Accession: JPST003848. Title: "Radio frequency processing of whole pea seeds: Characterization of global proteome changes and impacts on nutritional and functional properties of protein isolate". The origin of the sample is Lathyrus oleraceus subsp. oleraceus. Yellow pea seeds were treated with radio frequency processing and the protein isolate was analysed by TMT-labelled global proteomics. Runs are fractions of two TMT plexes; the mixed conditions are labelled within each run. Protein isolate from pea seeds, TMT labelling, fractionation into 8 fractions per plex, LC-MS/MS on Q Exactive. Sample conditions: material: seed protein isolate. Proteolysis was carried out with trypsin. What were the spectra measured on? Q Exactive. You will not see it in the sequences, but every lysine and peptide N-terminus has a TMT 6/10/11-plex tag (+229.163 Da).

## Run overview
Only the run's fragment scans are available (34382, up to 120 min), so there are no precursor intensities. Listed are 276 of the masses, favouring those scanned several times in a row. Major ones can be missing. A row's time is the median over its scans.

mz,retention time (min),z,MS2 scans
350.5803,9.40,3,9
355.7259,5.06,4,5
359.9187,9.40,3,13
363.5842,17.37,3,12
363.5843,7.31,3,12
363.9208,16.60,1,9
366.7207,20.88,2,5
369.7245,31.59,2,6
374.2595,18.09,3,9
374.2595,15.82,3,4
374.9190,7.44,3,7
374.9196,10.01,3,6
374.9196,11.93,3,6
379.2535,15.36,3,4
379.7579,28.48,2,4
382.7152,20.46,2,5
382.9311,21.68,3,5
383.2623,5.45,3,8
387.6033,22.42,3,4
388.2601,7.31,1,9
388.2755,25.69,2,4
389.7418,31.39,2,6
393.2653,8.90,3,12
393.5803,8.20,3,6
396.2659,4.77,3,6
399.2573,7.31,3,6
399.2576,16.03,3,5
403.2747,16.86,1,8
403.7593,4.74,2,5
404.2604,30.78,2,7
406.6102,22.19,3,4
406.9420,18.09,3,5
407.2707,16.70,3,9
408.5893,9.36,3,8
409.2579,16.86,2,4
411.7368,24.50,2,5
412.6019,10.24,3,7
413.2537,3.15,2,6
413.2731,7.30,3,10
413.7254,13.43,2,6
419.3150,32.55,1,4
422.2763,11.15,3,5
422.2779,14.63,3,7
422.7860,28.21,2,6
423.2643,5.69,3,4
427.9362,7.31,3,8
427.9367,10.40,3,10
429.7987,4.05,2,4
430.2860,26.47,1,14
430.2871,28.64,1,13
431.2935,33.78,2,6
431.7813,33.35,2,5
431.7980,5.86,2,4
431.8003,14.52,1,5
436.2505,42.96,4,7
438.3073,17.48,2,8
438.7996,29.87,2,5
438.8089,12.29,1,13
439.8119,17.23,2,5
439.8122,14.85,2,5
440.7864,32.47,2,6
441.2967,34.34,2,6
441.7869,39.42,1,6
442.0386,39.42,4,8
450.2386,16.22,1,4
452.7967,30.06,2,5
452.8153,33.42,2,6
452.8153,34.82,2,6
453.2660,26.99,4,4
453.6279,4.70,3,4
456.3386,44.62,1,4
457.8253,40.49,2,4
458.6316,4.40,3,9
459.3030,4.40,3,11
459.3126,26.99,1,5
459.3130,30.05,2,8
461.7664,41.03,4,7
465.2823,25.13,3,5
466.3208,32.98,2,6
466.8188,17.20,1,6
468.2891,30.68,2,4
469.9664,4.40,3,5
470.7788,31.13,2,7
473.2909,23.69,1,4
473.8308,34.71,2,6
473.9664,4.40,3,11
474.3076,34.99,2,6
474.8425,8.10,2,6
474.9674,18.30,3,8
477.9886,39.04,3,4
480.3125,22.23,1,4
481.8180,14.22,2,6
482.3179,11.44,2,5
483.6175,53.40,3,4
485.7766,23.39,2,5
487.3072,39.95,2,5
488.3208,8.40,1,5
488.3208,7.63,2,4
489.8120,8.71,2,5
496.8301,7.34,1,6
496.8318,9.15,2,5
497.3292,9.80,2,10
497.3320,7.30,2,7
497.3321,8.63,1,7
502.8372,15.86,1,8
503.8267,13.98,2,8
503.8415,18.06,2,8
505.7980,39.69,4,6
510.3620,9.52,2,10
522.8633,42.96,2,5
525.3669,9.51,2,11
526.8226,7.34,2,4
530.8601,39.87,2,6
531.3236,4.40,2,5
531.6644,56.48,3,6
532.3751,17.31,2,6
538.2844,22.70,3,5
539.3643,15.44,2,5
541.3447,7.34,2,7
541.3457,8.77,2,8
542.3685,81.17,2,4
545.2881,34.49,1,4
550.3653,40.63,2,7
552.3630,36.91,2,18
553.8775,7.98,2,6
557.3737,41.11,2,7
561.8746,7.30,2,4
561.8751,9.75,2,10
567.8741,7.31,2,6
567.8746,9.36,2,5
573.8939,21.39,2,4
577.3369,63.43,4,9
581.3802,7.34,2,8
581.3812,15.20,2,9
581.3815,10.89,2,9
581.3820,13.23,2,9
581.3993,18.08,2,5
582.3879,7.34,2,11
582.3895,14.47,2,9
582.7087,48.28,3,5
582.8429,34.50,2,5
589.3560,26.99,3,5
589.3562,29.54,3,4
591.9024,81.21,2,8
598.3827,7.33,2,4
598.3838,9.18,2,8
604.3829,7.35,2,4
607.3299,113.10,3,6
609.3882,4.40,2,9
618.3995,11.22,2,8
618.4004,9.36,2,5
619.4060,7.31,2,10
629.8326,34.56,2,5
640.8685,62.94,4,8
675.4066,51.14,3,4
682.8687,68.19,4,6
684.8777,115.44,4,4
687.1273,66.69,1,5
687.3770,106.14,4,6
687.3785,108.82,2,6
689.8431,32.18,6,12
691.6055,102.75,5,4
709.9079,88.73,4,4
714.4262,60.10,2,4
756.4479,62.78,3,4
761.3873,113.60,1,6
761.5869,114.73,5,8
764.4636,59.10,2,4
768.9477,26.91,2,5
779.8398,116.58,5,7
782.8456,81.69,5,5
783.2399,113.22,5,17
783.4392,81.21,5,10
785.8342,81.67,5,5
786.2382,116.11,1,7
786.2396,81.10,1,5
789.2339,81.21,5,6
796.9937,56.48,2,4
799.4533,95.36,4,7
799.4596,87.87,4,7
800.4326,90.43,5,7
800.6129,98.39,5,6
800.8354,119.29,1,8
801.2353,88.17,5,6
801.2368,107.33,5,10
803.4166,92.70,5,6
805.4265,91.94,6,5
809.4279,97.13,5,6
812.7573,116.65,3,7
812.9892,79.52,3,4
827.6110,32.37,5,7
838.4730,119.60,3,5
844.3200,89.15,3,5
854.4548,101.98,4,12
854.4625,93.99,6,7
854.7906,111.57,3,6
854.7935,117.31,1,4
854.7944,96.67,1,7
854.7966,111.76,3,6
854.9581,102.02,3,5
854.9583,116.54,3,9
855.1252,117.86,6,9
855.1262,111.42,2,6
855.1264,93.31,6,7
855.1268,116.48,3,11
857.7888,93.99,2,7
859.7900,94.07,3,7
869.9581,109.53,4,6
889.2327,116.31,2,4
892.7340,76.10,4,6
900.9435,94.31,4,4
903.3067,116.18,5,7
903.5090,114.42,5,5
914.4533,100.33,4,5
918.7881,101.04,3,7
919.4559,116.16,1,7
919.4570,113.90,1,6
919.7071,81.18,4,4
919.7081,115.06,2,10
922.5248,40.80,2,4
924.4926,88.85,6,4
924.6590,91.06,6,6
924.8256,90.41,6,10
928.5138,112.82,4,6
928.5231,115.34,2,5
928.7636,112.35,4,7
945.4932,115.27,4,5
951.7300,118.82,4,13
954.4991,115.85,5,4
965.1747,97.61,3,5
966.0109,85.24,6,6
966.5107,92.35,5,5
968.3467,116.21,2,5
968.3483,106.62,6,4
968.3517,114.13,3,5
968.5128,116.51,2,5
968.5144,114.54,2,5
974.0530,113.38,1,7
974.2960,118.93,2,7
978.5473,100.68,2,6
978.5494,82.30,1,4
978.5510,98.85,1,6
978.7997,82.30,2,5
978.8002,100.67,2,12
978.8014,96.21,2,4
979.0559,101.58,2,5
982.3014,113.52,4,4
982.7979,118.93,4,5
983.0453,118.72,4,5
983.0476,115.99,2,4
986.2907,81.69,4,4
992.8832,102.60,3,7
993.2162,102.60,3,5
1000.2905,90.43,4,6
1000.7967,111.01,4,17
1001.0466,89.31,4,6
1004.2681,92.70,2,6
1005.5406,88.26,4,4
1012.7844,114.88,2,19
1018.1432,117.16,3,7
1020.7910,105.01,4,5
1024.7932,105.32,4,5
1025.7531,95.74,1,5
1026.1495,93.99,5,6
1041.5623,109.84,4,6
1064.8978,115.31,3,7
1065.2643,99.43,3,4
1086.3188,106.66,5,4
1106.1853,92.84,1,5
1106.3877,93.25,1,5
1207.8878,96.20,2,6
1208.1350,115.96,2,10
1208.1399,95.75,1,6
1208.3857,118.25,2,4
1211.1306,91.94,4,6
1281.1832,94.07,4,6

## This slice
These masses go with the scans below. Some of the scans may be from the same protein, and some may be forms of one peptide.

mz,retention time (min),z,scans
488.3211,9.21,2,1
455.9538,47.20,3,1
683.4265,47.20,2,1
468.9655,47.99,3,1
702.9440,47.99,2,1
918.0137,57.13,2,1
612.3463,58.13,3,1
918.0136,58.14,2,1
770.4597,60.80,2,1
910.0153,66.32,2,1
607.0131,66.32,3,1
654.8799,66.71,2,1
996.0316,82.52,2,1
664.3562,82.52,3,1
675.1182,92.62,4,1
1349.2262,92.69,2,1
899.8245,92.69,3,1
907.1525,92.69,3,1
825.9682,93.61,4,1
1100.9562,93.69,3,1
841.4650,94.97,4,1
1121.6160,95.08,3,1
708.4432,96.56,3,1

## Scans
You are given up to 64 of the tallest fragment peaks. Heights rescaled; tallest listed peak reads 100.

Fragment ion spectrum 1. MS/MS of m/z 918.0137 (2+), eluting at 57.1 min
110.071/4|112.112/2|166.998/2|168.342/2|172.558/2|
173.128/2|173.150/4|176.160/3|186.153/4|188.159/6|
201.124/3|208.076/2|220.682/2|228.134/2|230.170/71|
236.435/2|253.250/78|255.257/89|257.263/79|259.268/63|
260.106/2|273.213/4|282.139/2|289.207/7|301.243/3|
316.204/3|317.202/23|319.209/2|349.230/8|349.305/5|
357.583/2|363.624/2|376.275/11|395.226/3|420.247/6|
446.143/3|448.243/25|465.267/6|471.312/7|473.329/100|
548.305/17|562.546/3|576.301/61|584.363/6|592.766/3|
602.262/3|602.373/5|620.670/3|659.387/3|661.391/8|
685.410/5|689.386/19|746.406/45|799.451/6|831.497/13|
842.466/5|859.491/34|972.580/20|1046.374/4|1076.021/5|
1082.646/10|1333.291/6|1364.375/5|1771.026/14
Ion assignments: 376.275 [y1] | 473.329 [y2] | 602.373 [y3] | 317.202 [b1] | 448.243 [b2] | 576.301 [b3] | 689.386 [b4] | 746.406 [b5] | 859.491 [b6] | 972.580 [b7] | 584.363 [y3-H2O] | 685.410 [y4-CH4SO] | 799.451 [y5-CH4SO] | 1082.646 [y8-CH4SO] | 842.466 [b6-NH3] | 289.207 [a1] | 420.247 [a2] | 548.305 [a3] | 661.391 [a4] | 831.497 [a6] | 228.134 [int. IN] | 260.106 [int. MQ] | 230.170 [intact tag]
Possible sequences:
- SMQIGLINM(ox)EPK | 99%
From: Cupin type-1 domain-containing protein (KIW84_076090, A0A9D4VX01)

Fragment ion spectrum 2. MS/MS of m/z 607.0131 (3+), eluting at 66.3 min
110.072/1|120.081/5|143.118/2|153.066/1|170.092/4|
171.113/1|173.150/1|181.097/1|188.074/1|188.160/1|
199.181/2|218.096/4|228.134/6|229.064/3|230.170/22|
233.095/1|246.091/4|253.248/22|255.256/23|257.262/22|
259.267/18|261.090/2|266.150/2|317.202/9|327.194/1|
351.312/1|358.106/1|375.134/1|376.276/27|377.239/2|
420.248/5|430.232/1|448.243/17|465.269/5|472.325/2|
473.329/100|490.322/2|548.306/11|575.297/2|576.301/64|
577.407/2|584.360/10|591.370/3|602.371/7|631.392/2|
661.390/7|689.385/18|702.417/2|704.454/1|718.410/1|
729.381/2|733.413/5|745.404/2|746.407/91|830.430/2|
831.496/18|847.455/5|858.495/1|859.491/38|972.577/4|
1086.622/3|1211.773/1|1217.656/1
Against scan 1, the neutral mass is about 16.00 Da lighter. The peaks in common include scan 1's b3, b4, b5, b6, b7, y1, y2 and y3.
Ion assignments: 376.276 [y1] | 473.329 [y2] | 602.371 [y3] | 733.413 [y4] | 847.455 [y5] | 317.202 [b1] | 448.243 [b2] | 576.301 [b3] | 689.385 [b4] | 746.407 [b5] | 859.491 [b6] | 972.577 [b7] | 1086.622 [b8] | 1217.656 [b9] | 584.360 [y3-H2O] | 830.430 [y5-NH3] | 430.232 [b2-H2O] | 729.381 [b5-NH3] | 420.248 [a2] | 548.306 [a3] | 661.390 [a4] | 718.410 [a5] | 831.496 [a6] | 143.118 [int. IG-CO] | 171.113 [int. IG] | 218.096 [int. NM-CO] | 228.134 [int. IN] | 233.095 [int. ME-CO] | 246.091 [int. NM] | 261.090 [int. ME] | 375.134 [int. NME] | 230.170 [intact tag]
Possible sequences:
- SMQIGLINMEPK | 99%
From: Cupin type-1 domain-containing protein (KIW84_076090, A0A9D4VX01)

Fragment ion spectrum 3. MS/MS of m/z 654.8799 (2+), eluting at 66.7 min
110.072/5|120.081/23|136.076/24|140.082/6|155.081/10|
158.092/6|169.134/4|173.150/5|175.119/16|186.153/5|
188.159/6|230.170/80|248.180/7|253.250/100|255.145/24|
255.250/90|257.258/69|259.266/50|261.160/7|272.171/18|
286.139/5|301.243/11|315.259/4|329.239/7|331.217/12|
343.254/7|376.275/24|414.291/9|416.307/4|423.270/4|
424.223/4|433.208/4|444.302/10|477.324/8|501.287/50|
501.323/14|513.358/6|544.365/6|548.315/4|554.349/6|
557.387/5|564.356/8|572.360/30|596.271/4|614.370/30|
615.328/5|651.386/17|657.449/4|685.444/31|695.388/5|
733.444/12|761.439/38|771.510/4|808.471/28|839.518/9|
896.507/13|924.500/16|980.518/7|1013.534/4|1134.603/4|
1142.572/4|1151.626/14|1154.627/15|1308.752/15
Ion assignments: 175.119 [y1] | 272.171 [y2] | 548.315 [y4] | 695.388 [y5] | 808.471 [y6] | 980.518 [y8] | 329.239 [b1] | 501.287 [b3] | 614.370 [b4] | 761.439 [b5] | 924.500 [b6] | 158.092 [y1-NH3] | 255.145 [y2-NH3] | 301.243 [a1] | 733.444 [a5] | 896.507 [a6] | 1308.752 [precursor] | 286.139 [int. GDI] | 424.223 [int. IFY] | 433.208 [int. GDIF] | 120.081 [immonium F] | 136.076 [immonium Y] | 230.170 [intact tag]
Possible sequences:
- VGDIFYIPR | 99%
From: Cupin type-1 domain-containing protein (KIW84_076090, A0A9D4VX01)

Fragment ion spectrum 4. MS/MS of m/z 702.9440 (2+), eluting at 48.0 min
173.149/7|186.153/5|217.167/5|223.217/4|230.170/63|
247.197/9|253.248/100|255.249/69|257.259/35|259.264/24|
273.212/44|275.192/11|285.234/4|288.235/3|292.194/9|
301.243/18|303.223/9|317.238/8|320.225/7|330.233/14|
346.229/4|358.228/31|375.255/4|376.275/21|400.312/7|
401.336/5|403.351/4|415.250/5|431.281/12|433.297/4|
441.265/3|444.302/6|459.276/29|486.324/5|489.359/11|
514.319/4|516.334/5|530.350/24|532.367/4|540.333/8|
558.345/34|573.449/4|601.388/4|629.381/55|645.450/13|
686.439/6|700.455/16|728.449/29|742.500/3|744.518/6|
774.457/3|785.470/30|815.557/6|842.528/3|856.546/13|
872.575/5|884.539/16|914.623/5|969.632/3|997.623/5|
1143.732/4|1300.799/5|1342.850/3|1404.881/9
Ion assignments: 376.275 [y1] | 433.297 [y2] | 532.367 [y3] | 744.518 [y5] | 774.457 [b6] | 301.243 [a1] | 1404.881 [precursor] | 230.170 [intact tag]
Possible sequences:
- VGSSTLVVGK | 75%
From: Protein EXORDIUM-like 2 (KIW84_072514, A0A9D4ZV85), if the peptide is right

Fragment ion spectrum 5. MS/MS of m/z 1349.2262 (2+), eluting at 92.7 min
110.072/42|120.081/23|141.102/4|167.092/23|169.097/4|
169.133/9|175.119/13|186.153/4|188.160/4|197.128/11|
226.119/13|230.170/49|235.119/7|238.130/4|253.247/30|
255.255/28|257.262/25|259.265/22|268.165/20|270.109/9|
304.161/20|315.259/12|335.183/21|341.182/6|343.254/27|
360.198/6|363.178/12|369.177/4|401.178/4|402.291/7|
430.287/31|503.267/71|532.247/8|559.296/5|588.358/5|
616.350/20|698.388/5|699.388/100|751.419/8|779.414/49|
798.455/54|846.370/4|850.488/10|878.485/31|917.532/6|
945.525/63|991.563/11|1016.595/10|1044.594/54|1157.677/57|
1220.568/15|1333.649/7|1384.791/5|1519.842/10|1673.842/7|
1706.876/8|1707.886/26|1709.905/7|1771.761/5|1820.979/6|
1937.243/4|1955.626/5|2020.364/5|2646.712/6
Ion assignments: 175.119 [y1] | 360.198 [y3] | 1706.876 [y16] | 503.267 [b3] | 616.350 [b4] | 779.414 [b5] | 878.485 [b6] | 991.563 [b7] | 588.358 [a4] | 751.419 [a5] | 850.488 [a6] | 226.119 [int. PAG] | 120.081 [immonium F] | 230.170 [intact tag]
Possible sequences:
- TGDIYVIPAGSVFYLVNIGEGQR | 90%
From: Cupin type-1 domain-containing protein (KIW84_076090, A0A9D4VX01)

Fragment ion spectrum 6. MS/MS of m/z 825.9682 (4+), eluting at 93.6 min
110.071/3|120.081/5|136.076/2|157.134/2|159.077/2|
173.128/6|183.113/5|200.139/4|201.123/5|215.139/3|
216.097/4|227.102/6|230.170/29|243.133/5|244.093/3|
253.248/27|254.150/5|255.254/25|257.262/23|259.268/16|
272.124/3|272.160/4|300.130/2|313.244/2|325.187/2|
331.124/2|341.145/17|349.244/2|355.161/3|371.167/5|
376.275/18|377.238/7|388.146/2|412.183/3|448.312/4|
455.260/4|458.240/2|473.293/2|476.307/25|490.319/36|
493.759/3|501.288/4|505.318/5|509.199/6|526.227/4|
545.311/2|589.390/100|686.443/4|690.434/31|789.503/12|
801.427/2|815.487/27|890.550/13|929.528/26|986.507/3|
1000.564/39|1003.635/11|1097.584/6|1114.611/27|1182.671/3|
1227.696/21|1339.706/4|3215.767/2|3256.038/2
Ion assignments: 376.275 [y1] | 490.319 [y2] | 690.434 [y4] | 789.503 [y5] | 890.550 [y6] | 1003.635 [y7] | 377.238 [b1] | 476.307 [b2] | 589.390 [b3] | 686.443 [b4] | 815.487 [b5] | 929.528 [b6] | 1000.564 [b7] | 1114.611 [b8] | 1227.696 [b9] | 473.293 [y2-NH3] | 1097.584 [b8-NH3] | 1339.706 [b10-NH3] | 349.244 [a1] | 448.312 [a2] | 159.077 [int. SA] | 173.128 [int. IS-CO] | 183.113 [int. IS-H2O] | 201.123 [int. IS] | 215.139 [int. LT] | 216.097 [int. SQ] | 227.102 [int. PE] | 243.133 [int. IE] | 244.093 [int. EN] | 254.150 [int. AIS-H2O] | 272.124 [int. DGV] | 272.160 [int. AIS] | 300.130 [int. NAN] | 331.124 [int. SQD] | 341.145 [int. PEN] | 388.146 [int. SQDG] | 412.183 [int. PENA] | 526.227 [int. PENAN] | 120.081 [immonium F] | 230.170 [intact tag]
Possible sequences:
- FVLPENANIEAISAISQDGVLTVTVNK | 99%
From: 17.1 kDa class II heat shock protein (HSP17.7, P19242)

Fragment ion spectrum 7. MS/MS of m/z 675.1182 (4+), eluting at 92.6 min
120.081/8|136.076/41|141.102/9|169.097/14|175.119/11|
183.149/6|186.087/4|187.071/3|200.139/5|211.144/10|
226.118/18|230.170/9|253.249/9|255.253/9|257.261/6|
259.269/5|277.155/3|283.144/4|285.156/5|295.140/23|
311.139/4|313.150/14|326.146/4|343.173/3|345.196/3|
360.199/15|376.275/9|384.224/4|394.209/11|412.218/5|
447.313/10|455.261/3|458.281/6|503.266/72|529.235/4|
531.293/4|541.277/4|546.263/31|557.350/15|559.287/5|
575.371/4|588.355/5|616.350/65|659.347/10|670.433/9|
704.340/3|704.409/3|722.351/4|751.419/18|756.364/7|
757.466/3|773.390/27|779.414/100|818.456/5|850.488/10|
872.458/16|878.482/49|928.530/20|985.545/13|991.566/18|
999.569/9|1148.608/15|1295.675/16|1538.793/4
The same neutral mass as scan 5, at another charge and at about the same time. Recurring here: scan 5's b3, b4, b5, b6, b7, y1 and y3.
Ion assignments: 175.119 [y1] | 360.199 [y3] | 546.263 [y5] | 659.347 [y6] | 773.390 [y7] | 872.458 [y8] | 985.545 [y9] | 1148.608 [y10] | 1295.675 [y11] | 1538.793 [y14] | 503.266 [b3] | 616.350 [b4] | 779.414 [b5] | 878.482 [b6] | 991.566 [b7] | 343.173 [y3-NH3] | 529.235 [y5-NH3] | 756.364 [y7-NH3] | 588.355 [a4] | 751.419 [a5] | 850.488 [a6] | 141.102 [int. PA-CO] | 169.097 [int. PA] | 183.149 [int. IP-CO] | 186.087 [int. GQ] | 187.071 [int. GE] | 211.144 [int. IP] | 226.118 [int. PAG] | 277.155 [int. IY] | 283.144 [int. FY-CO] | 285.156 [int. NIG] | 311.139 [int. FY] | 313.150 [int. PAGS] | 384.224 [int. VNIG] | 412.218 [int. PAGSV] | 559.287 [int. PAGSVF] | 120.081 [immonium F] | 136.076 [immonium Y] | 230.170 [intact tag]
Possible sequences:
- TGDIYVIPAGSVFYLVNIGEGQR | 99%
From: Cupin type-1 domain-containing protein (KIW84_076090, A0A9D4VX01)

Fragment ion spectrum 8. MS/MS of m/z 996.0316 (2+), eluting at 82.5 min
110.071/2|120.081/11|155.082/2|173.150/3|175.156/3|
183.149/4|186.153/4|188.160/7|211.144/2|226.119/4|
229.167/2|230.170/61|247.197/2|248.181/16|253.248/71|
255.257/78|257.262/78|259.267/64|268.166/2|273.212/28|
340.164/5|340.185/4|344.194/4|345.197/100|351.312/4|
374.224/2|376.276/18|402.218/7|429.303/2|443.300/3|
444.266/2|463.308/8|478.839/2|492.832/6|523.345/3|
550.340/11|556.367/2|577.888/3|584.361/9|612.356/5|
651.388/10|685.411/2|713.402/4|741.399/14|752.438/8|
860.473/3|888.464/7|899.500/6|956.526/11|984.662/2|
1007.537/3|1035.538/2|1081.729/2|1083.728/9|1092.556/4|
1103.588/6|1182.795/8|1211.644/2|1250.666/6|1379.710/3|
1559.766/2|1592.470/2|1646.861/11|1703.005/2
Ion assignments: 376.276 [y1] | 463.308 [y2] | 550.340 [y3] | 651.388 [y4] | 752.438 [y5] | 899.500 [y6] | 956.526 [y7] | 1103.588 [y8] | 1250.666 [y9] | 1379.710 [y10] | 1646.861 [y13] | 345.197 [b1] | 402.218 [b2] | 612.356 [b4] | 741.399 [b5] | 888.464 [b6] | 1035.538 [b7] | 1092.556 [b8] | 374.224 [a2] | 584.361 [a4] | 713.402 [a5] | 860.473 [a6] | 1007.537 [a7] | 268.166 [int. GPL] | 340.185 [int. PLE] | 120.081 [immonium F] | 230.170 [intact tag]
Possible sequences:
- N(deam)GPLEFFGFTTSSK | 99%
From: Cupin type-1 domain-containing protein (KIW84_076090, A0A9D4VX01)

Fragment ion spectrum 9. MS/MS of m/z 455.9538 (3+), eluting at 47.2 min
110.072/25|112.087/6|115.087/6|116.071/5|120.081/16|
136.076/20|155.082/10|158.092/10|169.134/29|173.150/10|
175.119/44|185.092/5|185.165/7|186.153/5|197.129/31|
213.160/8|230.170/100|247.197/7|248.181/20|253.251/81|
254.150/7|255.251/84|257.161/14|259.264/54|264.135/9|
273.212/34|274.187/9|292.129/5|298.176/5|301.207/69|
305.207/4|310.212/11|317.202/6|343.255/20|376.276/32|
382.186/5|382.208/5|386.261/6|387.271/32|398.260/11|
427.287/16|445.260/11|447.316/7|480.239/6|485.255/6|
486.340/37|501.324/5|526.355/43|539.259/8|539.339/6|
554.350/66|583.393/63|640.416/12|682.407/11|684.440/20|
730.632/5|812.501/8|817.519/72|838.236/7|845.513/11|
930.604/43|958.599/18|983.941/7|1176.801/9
Ion assignments: 175.119 [y1] | 274.187 [y2] | 387.271 [y3] | 486.340 [y4] | 583.393 [y5] | 684.440 [y6] | 812.501 [y7] | 301.207 [b1] | 398.260 [b2] | 554.350 [b4] | 682.407 [b5] | 158.092 [y1-NH3] | 257.161 [y2-NH3] | 273.212 [a1] | 427.287 [a3] | 526.355 [a4] | 254.150 [int. PGV] | 298.176 [int. TPV] | 310.212 [int. PVI] | 382.208 [int. PGVQ] | 112.087 [immonium R-NH3] | 230.170 [intact tag]
Possible sequences:
- APGVQTPVIVR | 99%
From: Catalase (P25890)

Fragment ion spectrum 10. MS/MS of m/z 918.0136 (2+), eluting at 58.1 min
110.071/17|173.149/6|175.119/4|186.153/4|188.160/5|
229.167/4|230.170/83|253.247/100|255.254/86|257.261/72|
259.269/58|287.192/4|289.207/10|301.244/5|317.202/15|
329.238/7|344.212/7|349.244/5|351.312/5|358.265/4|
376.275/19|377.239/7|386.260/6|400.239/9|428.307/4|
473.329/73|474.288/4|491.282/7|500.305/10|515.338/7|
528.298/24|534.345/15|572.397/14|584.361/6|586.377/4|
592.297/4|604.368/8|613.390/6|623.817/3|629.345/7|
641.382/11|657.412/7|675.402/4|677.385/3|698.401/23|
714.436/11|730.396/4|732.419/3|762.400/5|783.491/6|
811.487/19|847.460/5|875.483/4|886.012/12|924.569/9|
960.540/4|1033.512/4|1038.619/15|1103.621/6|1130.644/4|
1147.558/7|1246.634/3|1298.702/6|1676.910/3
The same precursor as scan 1. A modification may sit on another residue here, which would move the fragments between the two sites. The peaks in common include that scan's b1, y1 and y2.
Ion assignments: 376.275 [y1] | 473.329 [y2] | 847.460 [y5] | 960.540 [y6] | 1130.644 [y8] | 317.202 [b1] | 592.297 [b3] | 762.400 [b5] | 875.483 [b6] | 358.265 [y1-H2O] | 584.361 [y3-H2O] | 677.385 [y10-H2O 2+] | 400.239 [b2-CH4SO] | 528.298 [b3-CH4SO] | 641.382 [b4-CH4SO] | 698.401 [b5-CH4SO] | 811.487 [b6-CH4SO] | 924.569 [b7-CH4SO] | 1038.619 [b8-CH4SO] | 1298.702 [b10-CH4SO] | 289.207 [a1] | 886.012 [precursor-CH4SO 2+] | 230.170 [intact tag]
Possible sequences:
- SM(ox)QIGLINMEPK | 99%
From: Cupin type-1 domain-containing protein (KIW84_076090, A0A9D4VX01)

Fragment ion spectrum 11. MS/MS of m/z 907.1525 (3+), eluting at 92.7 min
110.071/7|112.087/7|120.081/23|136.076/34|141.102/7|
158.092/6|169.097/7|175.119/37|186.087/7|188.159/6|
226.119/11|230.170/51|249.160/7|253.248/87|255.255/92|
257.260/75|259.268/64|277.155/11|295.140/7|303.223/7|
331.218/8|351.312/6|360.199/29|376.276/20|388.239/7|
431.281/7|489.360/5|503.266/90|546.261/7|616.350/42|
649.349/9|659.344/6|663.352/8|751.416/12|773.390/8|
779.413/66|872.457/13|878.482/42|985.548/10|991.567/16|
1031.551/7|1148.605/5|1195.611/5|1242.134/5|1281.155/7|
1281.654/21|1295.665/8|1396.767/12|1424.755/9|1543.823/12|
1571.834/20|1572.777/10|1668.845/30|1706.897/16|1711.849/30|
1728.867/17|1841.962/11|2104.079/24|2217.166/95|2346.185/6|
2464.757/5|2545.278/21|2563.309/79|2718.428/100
Ion assignments: none
Possible sequences: not identified

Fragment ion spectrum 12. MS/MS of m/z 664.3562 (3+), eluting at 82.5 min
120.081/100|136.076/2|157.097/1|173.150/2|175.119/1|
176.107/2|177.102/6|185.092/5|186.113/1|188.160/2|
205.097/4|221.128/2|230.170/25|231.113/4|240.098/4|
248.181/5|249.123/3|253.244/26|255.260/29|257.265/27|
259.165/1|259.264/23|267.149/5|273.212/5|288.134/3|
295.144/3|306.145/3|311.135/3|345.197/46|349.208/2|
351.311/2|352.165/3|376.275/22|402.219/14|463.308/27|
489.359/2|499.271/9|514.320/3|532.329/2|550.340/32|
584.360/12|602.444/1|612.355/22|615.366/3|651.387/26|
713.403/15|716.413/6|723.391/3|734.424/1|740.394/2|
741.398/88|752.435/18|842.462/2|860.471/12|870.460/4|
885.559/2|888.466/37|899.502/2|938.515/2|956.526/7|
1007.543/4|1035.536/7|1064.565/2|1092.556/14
The same neutral mass as scan 8, at another charge and at about the same time. Shared peaks include scan 8's b8, y1, y2, y3, y4, y5, y6 and y7.
Ion assignments: 376.275 [y1] | 463.308 [y2] | 550.340 [y3] | 651.387 [y4] | 752.435 [y5] | 899.502 [y6] | 956.526 [y7] | 345.197 [b1] | 402.219 [b2] | 499.271 [b3] | 612.355 [b4] | 741.398 [b5] | 888.466 [b6] | 1035.536 [b7] | 1092.556 [b8] | 532.329 [y3-H2O] | 734.424 [y5-H2O] | 938.515 [y7-H2O] | 723.391 [b5-H2O] | 870.460 [b6-H2O] | 584.360 [a4] | 713.403 [a5] | 860.471 [a6] | 1007.543 [a7] | 1064.565 [a8] | 177.102 [int. FG-CO] | 205.097 [int. FG] | 221.128 [int. FT-CO] | 231.113 [int. FT-H2O] | 249.123 [int. FT] | 267.149 [int. FF-CO] | 288.134 [int. GFT-H2O] | 295.144 [int. FF] | 306.145 [int. GFT] | 352.165 [int. FFG] | 120.081 [immonium F] | 230.170 [intact tag]
Possible sequences:
- N(deam)GPLEFFGFTTSSK | 99%
From: Cupin type-1 domain-containing protein (KIW84_076090, A0A9D4VX01)

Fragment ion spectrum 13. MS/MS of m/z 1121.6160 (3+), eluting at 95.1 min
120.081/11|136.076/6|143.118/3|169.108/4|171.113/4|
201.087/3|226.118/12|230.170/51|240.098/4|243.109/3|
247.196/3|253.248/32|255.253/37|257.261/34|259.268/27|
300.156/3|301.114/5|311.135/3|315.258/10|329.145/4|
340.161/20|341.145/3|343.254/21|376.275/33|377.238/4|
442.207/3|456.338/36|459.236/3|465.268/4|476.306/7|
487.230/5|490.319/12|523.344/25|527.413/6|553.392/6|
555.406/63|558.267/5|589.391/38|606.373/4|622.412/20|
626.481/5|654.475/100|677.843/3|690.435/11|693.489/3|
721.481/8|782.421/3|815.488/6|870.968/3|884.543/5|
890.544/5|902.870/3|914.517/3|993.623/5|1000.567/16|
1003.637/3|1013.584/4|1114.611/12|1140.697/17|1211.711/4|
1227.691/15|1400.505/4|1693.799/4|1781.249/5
Ion assignments: 376.275 [y1] | 490.319 [y2] | 690.435 [y4] | 890.544 [y6] | 1003.637 [y7] | 377.238 [b1] | 476.306 [b2] | 589.391 [b3] | 815.488 [b5] | 1000.567 [b7] | 1114.611 [b8] | 1227.691 [b9] | 300.156 [int. IEG] | 301.114 [int. QDG] | 341.145 [int. PEN] | 120.081 [immonium F] | 136.076 [immonium Y] | 230.170 [intact tag]
Possible sequences:
- FVLPENANIEGISAIYQDGVLTVTVNK | 90%
From: a variant or close relative of 17.1 kDa class II heat shock protein (HSP17.7, P19242)

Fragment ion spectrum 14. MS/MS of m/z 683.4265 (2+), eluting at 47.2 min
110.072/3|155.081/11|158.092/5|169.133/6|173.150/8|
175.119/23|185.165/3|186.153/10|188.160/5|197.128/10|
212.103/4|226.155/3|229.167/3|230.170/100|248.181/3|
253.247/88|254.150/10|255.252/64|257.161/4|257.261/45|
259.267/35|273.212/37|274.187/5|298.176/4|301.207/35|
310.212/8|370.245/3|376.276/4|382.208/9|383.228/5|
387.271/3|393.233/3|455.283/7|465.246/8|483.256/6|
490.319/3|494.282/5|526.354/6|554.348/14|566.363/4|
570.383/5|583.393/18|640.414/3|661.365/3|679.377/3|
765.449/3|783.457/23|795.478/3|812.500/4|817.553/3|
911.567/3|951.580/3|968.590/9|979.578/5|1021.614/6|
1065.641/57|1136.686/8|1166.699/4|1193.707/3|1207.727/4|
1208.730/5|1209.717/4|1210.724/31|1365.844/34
The same neutral mass as scan 9, in a different charge state and at about the same time. Shared peaks include scan 9's b1, b4, y1, y2, y3, y5 and y7.
Ion assignments: 175.119 [y1] | 274.187 [y2] | 387.271 [y3] | 583.393 [y5] | 812.500 [y7] | 911.567 [y8] | 968.590 [y9] | 1065.641 [y10] | 301.207 [b1] | 455.283 [b3] | 554.348 [b4] | 783.457 [b6] | 979.578 [b8] | 158.092 [y1-NH3] | 257.161 [y2-NH3] | 370.245 [y3-NH3] | 566.363 [y5-NH3] | 795.478 [y7-NH3] | 765.449 [b6-H2O] | 273.212 [a1] | 526.354 [a4] | 951.580 [a8] | 1365.844 [precursor] | 254.150 [int. PGV] | 298.176 [int. TPV] | 310.212 [int. PVI] | 382.208 [int. PGVQ] | 483.256 [int. PGVQT] | 230.170 [intact tag]
Possible sequences:
- APGVQTPVIVR | 99%
From: Catalase (P25890)

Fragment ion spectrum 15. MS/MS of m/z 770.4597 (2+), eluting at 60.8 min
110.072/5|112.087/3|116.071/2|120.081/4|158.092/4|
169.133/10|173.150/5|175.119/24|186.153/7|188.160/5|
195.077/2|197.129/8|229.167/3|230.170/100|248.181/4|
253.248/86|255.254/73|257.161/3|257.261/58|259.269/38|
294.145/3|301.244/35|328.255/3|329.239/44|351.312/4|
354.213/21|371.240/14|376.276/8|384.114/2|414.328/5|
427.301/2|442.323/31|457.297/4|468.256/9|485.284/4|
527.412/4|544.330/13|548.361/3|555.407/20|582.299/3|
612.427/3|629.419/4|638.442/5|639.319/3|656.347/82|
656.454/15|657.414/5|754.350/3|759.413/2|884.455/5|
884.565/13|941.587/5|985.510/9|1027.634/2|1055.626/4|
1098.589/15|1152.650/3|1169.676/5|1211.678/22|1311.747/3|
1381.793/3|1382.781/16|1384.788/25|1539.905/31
Ion assignments: 175.119 [y1] | 371.240 [y3] | 485.284 [y4] | 656.347 [y6] | 884.455 [y8] | 985.510 [y9] | 1098.589 [y10] | 1211.678 [y11] | 329.239 [b1] | 442.323 [b2] | 555.407 [b3] | 656.454 [b4] | 884.565 [b6] | 941.587 [b7] | 1055.626 [b8] | 1169.676 [b9] | 158.092 [y1-NH3] | 257.161 [y2-NH3] | 354.213 [y3-NH3] | 468.256 [y4-NH3] | 582.299 [y5-NH3] | 639.319 [y6-NH3] | 754.350 [y7-NH3] | 638.442 [b4-H2O] | 1152.650 [b9-NH3] | 301.244 [a1] | 414.328 [a2] | 527.412 [a3] | 1027.634 [a8] | 1539.905 [precursor] | 169.133 [int. PV-CO] | 197.129 [int. PV] | 112.087 [immonium R-NH3] | 230.170 [intact tag]
Possible sequences:
- VLLTLDGNNPVR | 99%
From: N-carbamoylputrescine amidase (KIW84_057219, A0A9D4X2J8)

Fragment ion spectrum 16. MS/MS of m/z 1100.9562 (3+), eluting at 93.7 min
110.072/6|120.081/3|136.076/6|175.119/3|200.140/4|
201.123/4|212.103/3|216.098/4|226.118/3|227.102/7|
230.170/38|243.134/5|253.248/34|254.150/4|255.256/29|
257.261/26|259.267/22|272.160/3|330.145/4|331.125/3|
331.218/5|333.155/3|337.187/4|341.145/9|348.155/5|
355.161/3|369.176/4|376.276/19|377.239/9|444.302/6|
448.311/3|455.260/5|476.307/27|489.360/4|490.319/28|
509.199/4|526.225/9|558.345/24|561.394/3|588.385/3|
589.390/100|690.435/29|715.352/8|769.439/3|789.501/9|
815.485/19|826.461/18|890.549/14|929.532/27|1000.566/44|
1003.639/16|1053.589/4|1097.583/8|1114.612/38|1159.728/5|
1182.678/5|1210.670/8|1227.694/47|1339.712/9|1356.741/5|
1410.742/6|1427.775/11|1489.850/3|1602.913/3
Same neutral mass as scan 6, at another charge and at about the same time. Recurring here: that scan's b8, b9, y1, y2, y4, y5, y6 and y7.
Ion assignments: 376.276 [y1] | 490.319 [y2] | 690.435 [y4] | 789.501 [y5] | 890.549 [y6] | 1003.639 [y7] | 1159.728 [y9] | 1489.850 [y12] | 1602.913 [y13] | 377.239 [b1] | 476.307 [b2] | 589.390 [b3] | 815.485 [b5] | 929.532 [b6] | 1000.566 [b7] | 1114.612 [b8] | 1227.694 [b9] | 1356.741 [b10] | 1427.775 [b11] | 1097.583 [b8-NH3] | 1210.670 [b9-NH3] | 1339.712 [b10-NH3] | 1410.742 [b11-NH3] | 448.311 [a2] | 561.394 [a3] | 201.123 [int. IS] | 216.098 [int. SQ] | 227.102 [int. PE] | 243.134 [int. IE] | 254.150 [int. AIS-H2O] | 272.160 [int. AIS] | 331.125 [int. SQD] | 341.145 [int. PEN] | 526.225 [int. PENAN] | 120.081 [immonium F] | 230.170 [intact tag]
Possible sequences:
- FVLPENANIEAISAISQDGVLTVTVNK | 99%
From: 17.1 kDa class II heat shock protein (HSP17.7, P19242)

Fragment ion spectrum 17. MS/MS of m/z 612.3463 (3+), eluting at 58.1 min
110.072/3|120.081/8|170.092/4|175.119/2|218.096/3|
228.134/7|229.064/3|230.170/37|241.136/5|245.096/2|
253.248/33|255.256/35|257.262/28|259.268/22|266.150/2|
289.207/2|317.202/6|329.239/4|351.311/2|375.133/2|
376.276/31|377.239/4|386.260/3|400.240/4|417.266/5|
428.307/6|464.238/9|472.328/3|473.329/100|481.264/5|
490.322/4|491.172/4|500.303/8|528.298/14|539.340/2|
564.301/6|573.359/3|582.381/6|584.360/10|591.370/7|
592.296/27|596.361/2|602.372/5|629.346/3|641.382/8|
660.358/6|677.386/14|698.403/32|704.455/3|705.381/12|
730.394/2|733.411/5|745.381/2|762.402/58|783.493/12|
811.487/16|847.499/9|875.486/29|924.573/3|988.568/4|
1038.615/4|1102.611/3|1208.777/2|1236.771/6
The same neutral mass as scan 1, at another charge. A modification may sit on another residue here, which would move the fragments between the two sites. Recurring here: scan 1's b1, y1, y2 and y3.
Ion assignments: 376.276 [y1] | 473.329 [y2] | 602.372 [y3] | 733.411 [y4] | 317.202 [b1] | 464.238 [b2] | 592.296 [b3] | 705.381 [b4] | 762.402 [b5] | 875.486 [b6] | 988.568 [b7] | 1102.611 [b8] | 584.360 [y3-H2O] | 677.386 [y10-H2O 2+] | 400.240 [b2-CH4SO] | 528.298 [b3-CH4SO] | 641.382 [b4-CH4SO] | 698.403 [b5-CH4SO] | 745.381 [b5-NH3] | 811.487 [b6-CH4SO] | 924.573 [b7-CH4SO] | 1038.615 [b8-CH4SO] | 289.207 [a1] | 564.301 [a3] | 228.134 [int. IN] | 375.133 [int. NME] | 230.170 [intact tag]
Possible sequences:
- SM(ox)QIGLINMEPK | 99%
From: Cupin type-1 domain-containing protein (KIW84_076090, A0A9D4VX01)

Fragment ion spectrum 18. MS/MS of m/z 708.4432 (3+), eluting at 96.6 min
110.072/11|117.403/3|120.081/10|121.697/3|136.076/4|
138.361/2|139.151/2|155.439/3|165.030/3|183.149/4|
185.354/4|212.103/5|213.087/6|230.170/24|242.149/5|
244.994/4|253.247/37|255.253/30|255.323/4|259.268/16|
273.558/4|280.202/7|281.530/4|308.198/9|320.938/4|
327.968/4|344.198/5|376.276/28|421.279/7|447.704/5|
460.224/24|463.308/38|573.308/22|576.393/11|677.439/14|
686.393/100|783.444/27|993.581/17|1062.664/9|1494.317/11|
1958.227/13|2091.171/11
Ion assignments: 376.276 [y1] | 463.308 [y2] | 576.393 [y3] | 677.439 [y4] | 460.224 [b2] | 573.308 [b3] | 686.393 [b4] | 783.444 [b5] | 993.581 [b7] | 242.149 [int. LQ] | 308.198 [int. LPP] | 421.279 [int. ILPP] | 230.170 [intact tag]
Possible sequences:
- DDILPPIIVLQTLSK | 99%
From: Vacuolar protein sorting-associated protein 11 homolog (KIW84_060330, A0A9D4W2P8)

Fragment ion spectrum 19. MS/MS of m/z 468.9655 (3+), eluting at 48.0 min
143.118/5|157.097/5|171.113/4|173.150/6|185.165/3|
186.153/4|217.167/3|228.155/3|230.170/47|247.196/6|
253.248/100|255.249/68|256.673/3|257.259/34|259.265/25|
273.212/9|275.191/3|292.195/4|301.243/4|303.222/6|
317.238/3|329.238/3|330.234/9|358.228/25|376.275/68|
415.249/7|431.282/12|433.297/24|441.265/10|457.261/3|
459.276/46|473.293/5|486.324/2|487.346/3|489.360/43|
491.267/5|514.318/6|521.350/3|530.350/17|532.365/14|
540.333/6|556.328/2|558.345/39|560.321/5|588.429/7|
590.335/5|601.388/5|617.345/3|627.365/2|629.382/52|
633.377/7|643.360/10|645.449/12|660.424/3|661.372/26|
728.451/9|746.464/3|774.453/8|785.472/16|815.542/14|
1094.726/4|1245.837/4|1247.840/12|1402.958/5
Ion assignments: 376.275 [y1] | 433.297 [y2] | 532.365 [y3] | 329.238 [b1] | 473.293 [b3] | 560.321 [b4] | 661.372 [b5] | 774.453 [b6] | 643.360 [b5-H2O] | 301.243 [a1] | 633.377 [a5] | 746.464 [a6] | 230.170 [intact tag]
Possible sequences:
- VGSSTLVVGK | 99%
From: Protein EXORDIUM-like 2 (KIW84_072514, A0A9D4ZV85)

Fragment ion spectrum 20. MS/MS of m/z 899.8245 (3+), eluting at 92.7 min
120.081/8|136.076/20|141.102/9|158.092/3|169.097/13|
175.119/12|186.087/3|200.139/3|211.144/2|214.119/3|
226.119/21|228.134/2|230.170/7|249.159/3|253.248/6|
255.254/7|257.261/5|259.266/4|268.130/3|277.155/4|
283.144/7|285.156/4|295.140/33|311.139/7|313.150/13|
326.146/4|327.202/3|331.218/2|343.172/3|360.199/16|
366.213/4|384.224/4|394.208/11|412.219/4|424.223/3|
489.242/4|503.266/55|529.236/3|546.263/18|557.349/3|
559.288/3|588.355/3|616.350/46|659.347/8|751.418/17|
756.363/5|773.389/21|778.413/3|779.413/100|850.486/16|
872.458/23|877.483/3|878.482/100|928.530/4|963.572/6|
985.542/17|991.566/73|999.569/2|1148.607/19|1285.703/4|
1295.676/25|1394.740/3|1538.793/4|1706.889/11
The same neutral mass as scan 7, at another charge and at about the same time. Shared peaks include that scan's y5, y6, y7, y8, y9, y10, y11 and y14.
Ion assignments: 175.119 [y1] | 360.199 [y3] | 489.242 [y4] | 546.263 [y5] | 659.347 [y6] | 773.389 [y7] | 872.458 [y8] | 985.542 [y9] | 1148.607 [y10] | 1295.676 [y11] | 1394.740 [y12] | 1538.793 [y14] | 1706.889 [y16] | 331.218 [b1] | 503.266 [b3] | 616.350 [b4] | 779.413 [b5] | 878.482 [b6] | 991.566 [b7] | 158.092 [y1-NH3] | 343.172 [y3-NH3] | 529.236 [y5-NH3] | 756.363 [y7-NH3] | 1285.703 [b11-H2O] | 588.355 [a4] | 751.418 [a5] | 850.486 [a6] | 963.572 [a7] | 141.102 [int. PA-CO] | 169.097 [int. PA] | 186.087 [int. GQ] | 200.139 [int. NI-CO] | 211.144 [int. IP] | 214.119 [int. VN] | 226.119 [int. PAG] | 228.134 [int. NI] | 249.159 [int. IY-CO] | 277.155 [int. IY] | 283.144 [int. FY-CO] | 285.156 [int. NIG] | 311.139 [int. FY] | 313.150 [int. PAGS] | 327.202 [int. LVN] | 384.224 [int. VNIG] | 412.219 [int. PAGSV] | 424.223 [int. FYL] | 559.288 [int. PAGSVF] | 120.081 [immonium F] | 136.076 [immonium Y] | 230.170 [intact tag]
Possible sequences:
- TGDIYVIPAGSVFYLVNIGEGQR | 99%
From: Cupin type-1 domain-containing protein (KIW84_076090, A0A9D4VX01)

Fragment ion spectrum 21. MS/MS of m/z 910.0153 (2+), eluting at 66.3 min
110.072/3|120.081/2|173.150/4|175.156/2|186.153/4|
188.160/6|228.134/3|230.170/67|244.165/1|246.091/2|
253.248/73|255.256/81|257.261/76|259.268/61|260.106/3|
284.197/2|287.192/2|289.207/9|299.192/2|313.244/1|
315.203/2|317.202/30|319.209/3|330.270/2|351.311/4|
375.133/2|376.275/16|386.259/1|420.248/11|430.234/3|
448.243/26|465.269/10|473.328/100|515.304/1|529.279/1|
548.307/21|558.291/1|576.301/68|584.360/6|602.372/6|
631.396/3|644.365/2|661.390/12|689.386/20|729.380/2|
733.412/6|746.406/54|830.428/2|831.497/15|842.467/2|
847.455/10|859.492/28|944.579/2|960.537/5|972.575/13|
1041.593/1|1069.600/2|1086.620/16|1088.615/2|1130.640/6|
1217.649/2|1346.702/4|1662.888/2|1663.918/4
The same neutral mass as scan 2, at another charge and at about the same time. Shared peaks include scan 2's b7, b8, b9, y1, y2, y3, y4 and y5.
Ion assignments: 376.275 [y1] | 473.328 [y2] | 602.372 [y3] | 733.412 [y4] | 847.455 [y5] | 960.537 [y6] | 1130.640 [y8] | 317.202 [b1] | 448.243 [b2] | 576.301 [b3] | 689.386 [b4] | 746.406 [b5] | 859.492 [b6] | 972.575 [b7] | 1086.620 [b8] | 1217.649 [b9] | 1346.702 [b10] | 584.360 [y3-H2O] | 830.428 [y5-NH3] | 430.234 [b2-H2O] | 558.291 [b3-H2O] | 729.380 [b5-NH3] | 842.467 [b6-NH3] | 1069.600 [b8-NH3] | 289.207 [a1] | 420.248 [a2] | 548.307 [a3] | 661.390 [a4] | 831.497 [a6] | 944.579 [a7] | 228.134 [int. IN] | 246.091 [int. NM] | 260.106 [int. MQ] | 284.197 [int. IGL] | 375.133 [int. NME] | 230.170 [intact tag]
Possible sequences:
- SMQIGLINMEPK | 99%
From: Cupin type-1 domain-containing protein (KIW84_076090, A0A9D4VX01)

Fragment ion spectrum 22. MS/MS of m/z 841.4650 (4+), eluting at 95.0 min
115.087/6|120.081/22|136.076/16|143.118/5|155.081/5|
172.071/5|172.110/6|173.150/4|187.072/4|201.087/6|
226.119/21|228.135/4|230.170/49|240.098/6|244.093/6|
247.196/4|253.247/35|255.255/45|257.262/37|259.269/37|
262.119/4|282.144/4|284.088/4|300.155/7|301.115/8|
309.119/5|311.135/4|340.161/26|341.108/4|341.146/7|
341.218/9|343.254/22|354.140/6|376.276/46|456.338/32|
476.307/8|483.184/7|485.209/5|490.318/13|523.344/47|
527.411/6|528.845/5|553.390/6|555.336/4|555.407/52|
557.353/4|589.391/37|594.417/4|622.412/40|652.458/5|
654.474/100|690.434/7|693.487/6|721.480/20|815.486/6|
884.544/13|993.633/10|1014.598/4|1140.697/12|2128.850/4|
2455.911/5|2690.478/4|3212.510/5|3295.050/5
The same neutral mass as scan 13, at another charge and at about the same time. Recurring here: scan 13's b2, b3, b5, y1, y2 and y4.
Ion assignments: 376.276 [y1] | 490.318 [y2] | 690.434 [y4] | 476.307 [b2] | 589.391 [b3] | 815.486 [b5] | 120.081 [immonium F] | 136.076 [immonium Y] | 230.170 [intact tag]
Possible sequences:
- FVLPENANIEGISAIYQDGVLTVTVNK | 60%
From: a variant or close relative of 17.1 kDa class II heat shock protein (HSP17.7, P19242), if the peptide is right

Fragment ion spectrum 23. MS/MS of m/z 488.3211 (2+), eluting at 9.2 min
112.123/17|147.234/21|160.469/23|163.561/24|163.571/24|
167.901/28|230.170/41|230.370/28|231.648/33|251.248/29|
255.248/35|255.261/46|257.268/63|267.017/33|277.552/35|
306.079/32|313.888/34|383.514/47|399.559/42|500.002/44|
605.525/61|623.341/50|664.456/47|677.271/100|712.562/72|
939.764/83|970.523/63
Ion assignments: none
Possible sequences: no peptide assigned

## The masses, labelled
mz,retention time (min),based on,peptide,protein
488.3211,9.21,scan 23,no label,-
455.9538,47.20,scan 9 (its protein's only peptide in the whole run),APGVQTPVIVR,Catalase (P25890) (rests on one peptide)
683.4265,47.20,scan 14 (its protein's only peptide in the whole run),APGVQTPVIVR,Catalase (P25890) (rests on one peptide)
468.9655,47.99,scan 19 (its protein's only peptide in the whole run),VGSSTLVVGK,Protein EXORDIUM-like 2 (A0A9D4ZV85) (rests on one peptide)
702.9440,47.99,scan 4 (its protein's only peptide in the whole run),VGSSTLVVGK (uncertain),"Protein EXORDIUM-like 2 (A0A9D4ZV85), if the peptide is right (rests on one peptide)"
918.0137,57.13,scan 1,SMQIGLINM(ox)EPK,Cupin type-1 domain-containing protein (A0A9D4VX01)
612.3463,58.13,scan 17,SM(ox)QIGLINMEPK,Cupin type-1 domain-containing protein (A0A9D4VX01)
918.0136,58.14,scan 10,SM(ox)QIGLINMEPK,Cupin type-1 domain-containing protein (A0A9D4VX01)
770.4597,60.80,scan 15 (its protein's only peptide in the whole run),VLLTLDGNNPVR,N-carbamoylputrescine amidase (A0A9D4X2J8) (rests on one peptide)
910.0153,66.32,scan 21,SMQIGLINMEPK,Cupin type-1 domain-containing protein (A0A9D4VX01)
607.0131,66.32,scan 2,SMQIGLINMEPK,Cupin type-1 domain-containing protein (A0A9D4VX01)
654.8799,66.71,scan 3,VGDIFYIPR,Cupin type-1 domain-containing protein (A0A9D4VX01)
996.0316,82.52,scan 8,N(deam)GPLEFFGFTTSSK,Cupin type-1 domain-containing protein (A0A9D4VX01)
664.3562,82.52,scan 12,N(deam)GPLEFFGFTTSSK,Cupin type-1 domain-containing protein (A0A9D4VX01)
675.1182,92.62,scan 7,TGDIYVIPAGSVFYLVNIGEGQR,Cupin type-1 domain-containing protein (A0A9D4VX01)
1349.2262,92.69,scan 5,TGDIYVIPAGSVFYLVNIGEGQR,Cupin type-1 domain-containing protein (A0A9D4VX01)
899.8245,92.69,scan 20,TGDIYVIPAGSVFYLVNIGEGQR,Cupin type-1 domain-containing protein (A0A9D4VX01)
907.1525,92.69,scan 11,no label,-
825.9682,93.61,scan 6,FVLPENANIEAISAISQDGVLTVTVNK,HSP17.7
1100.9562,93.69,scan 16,FVLPENANIEAISAISQDGVLTVTVNK,HSP17.7
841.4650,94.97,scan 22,FVLPENANIEGISAIYQDGVLTVTVNK (uncertain),"a variant or close relative of HSP17.7, if the peptide is right"
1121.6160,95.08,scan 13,FVLPENANIEGISAIYQDGVLTVTVNK,a variant or close relative of HSP17.7
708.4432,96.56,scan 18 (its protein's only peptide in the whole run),DDILPPIIVLQTLSK,Vacuolar protein sorting-associated protein 11 homolog (A0A9D4W2P8) (rests on one peptide)

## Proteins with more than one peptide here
- Scans 1, 2, 3, 5, 7, 8, 10, 12, 17, 20 and 21: 4 peptides of Cupin type-1 domain-containing protein (KIW84_076090, A0A9D4VX01). These scans cover residues 40-51, 89-111, 335-343 and 354-367 of its 454 residues.
- Scans 6, 13 and 16: 2 peptides of 17.1 kDa class II heat shock protein (HSP17.7, P19242) or of its close relatives. Scan 22 may belong here too.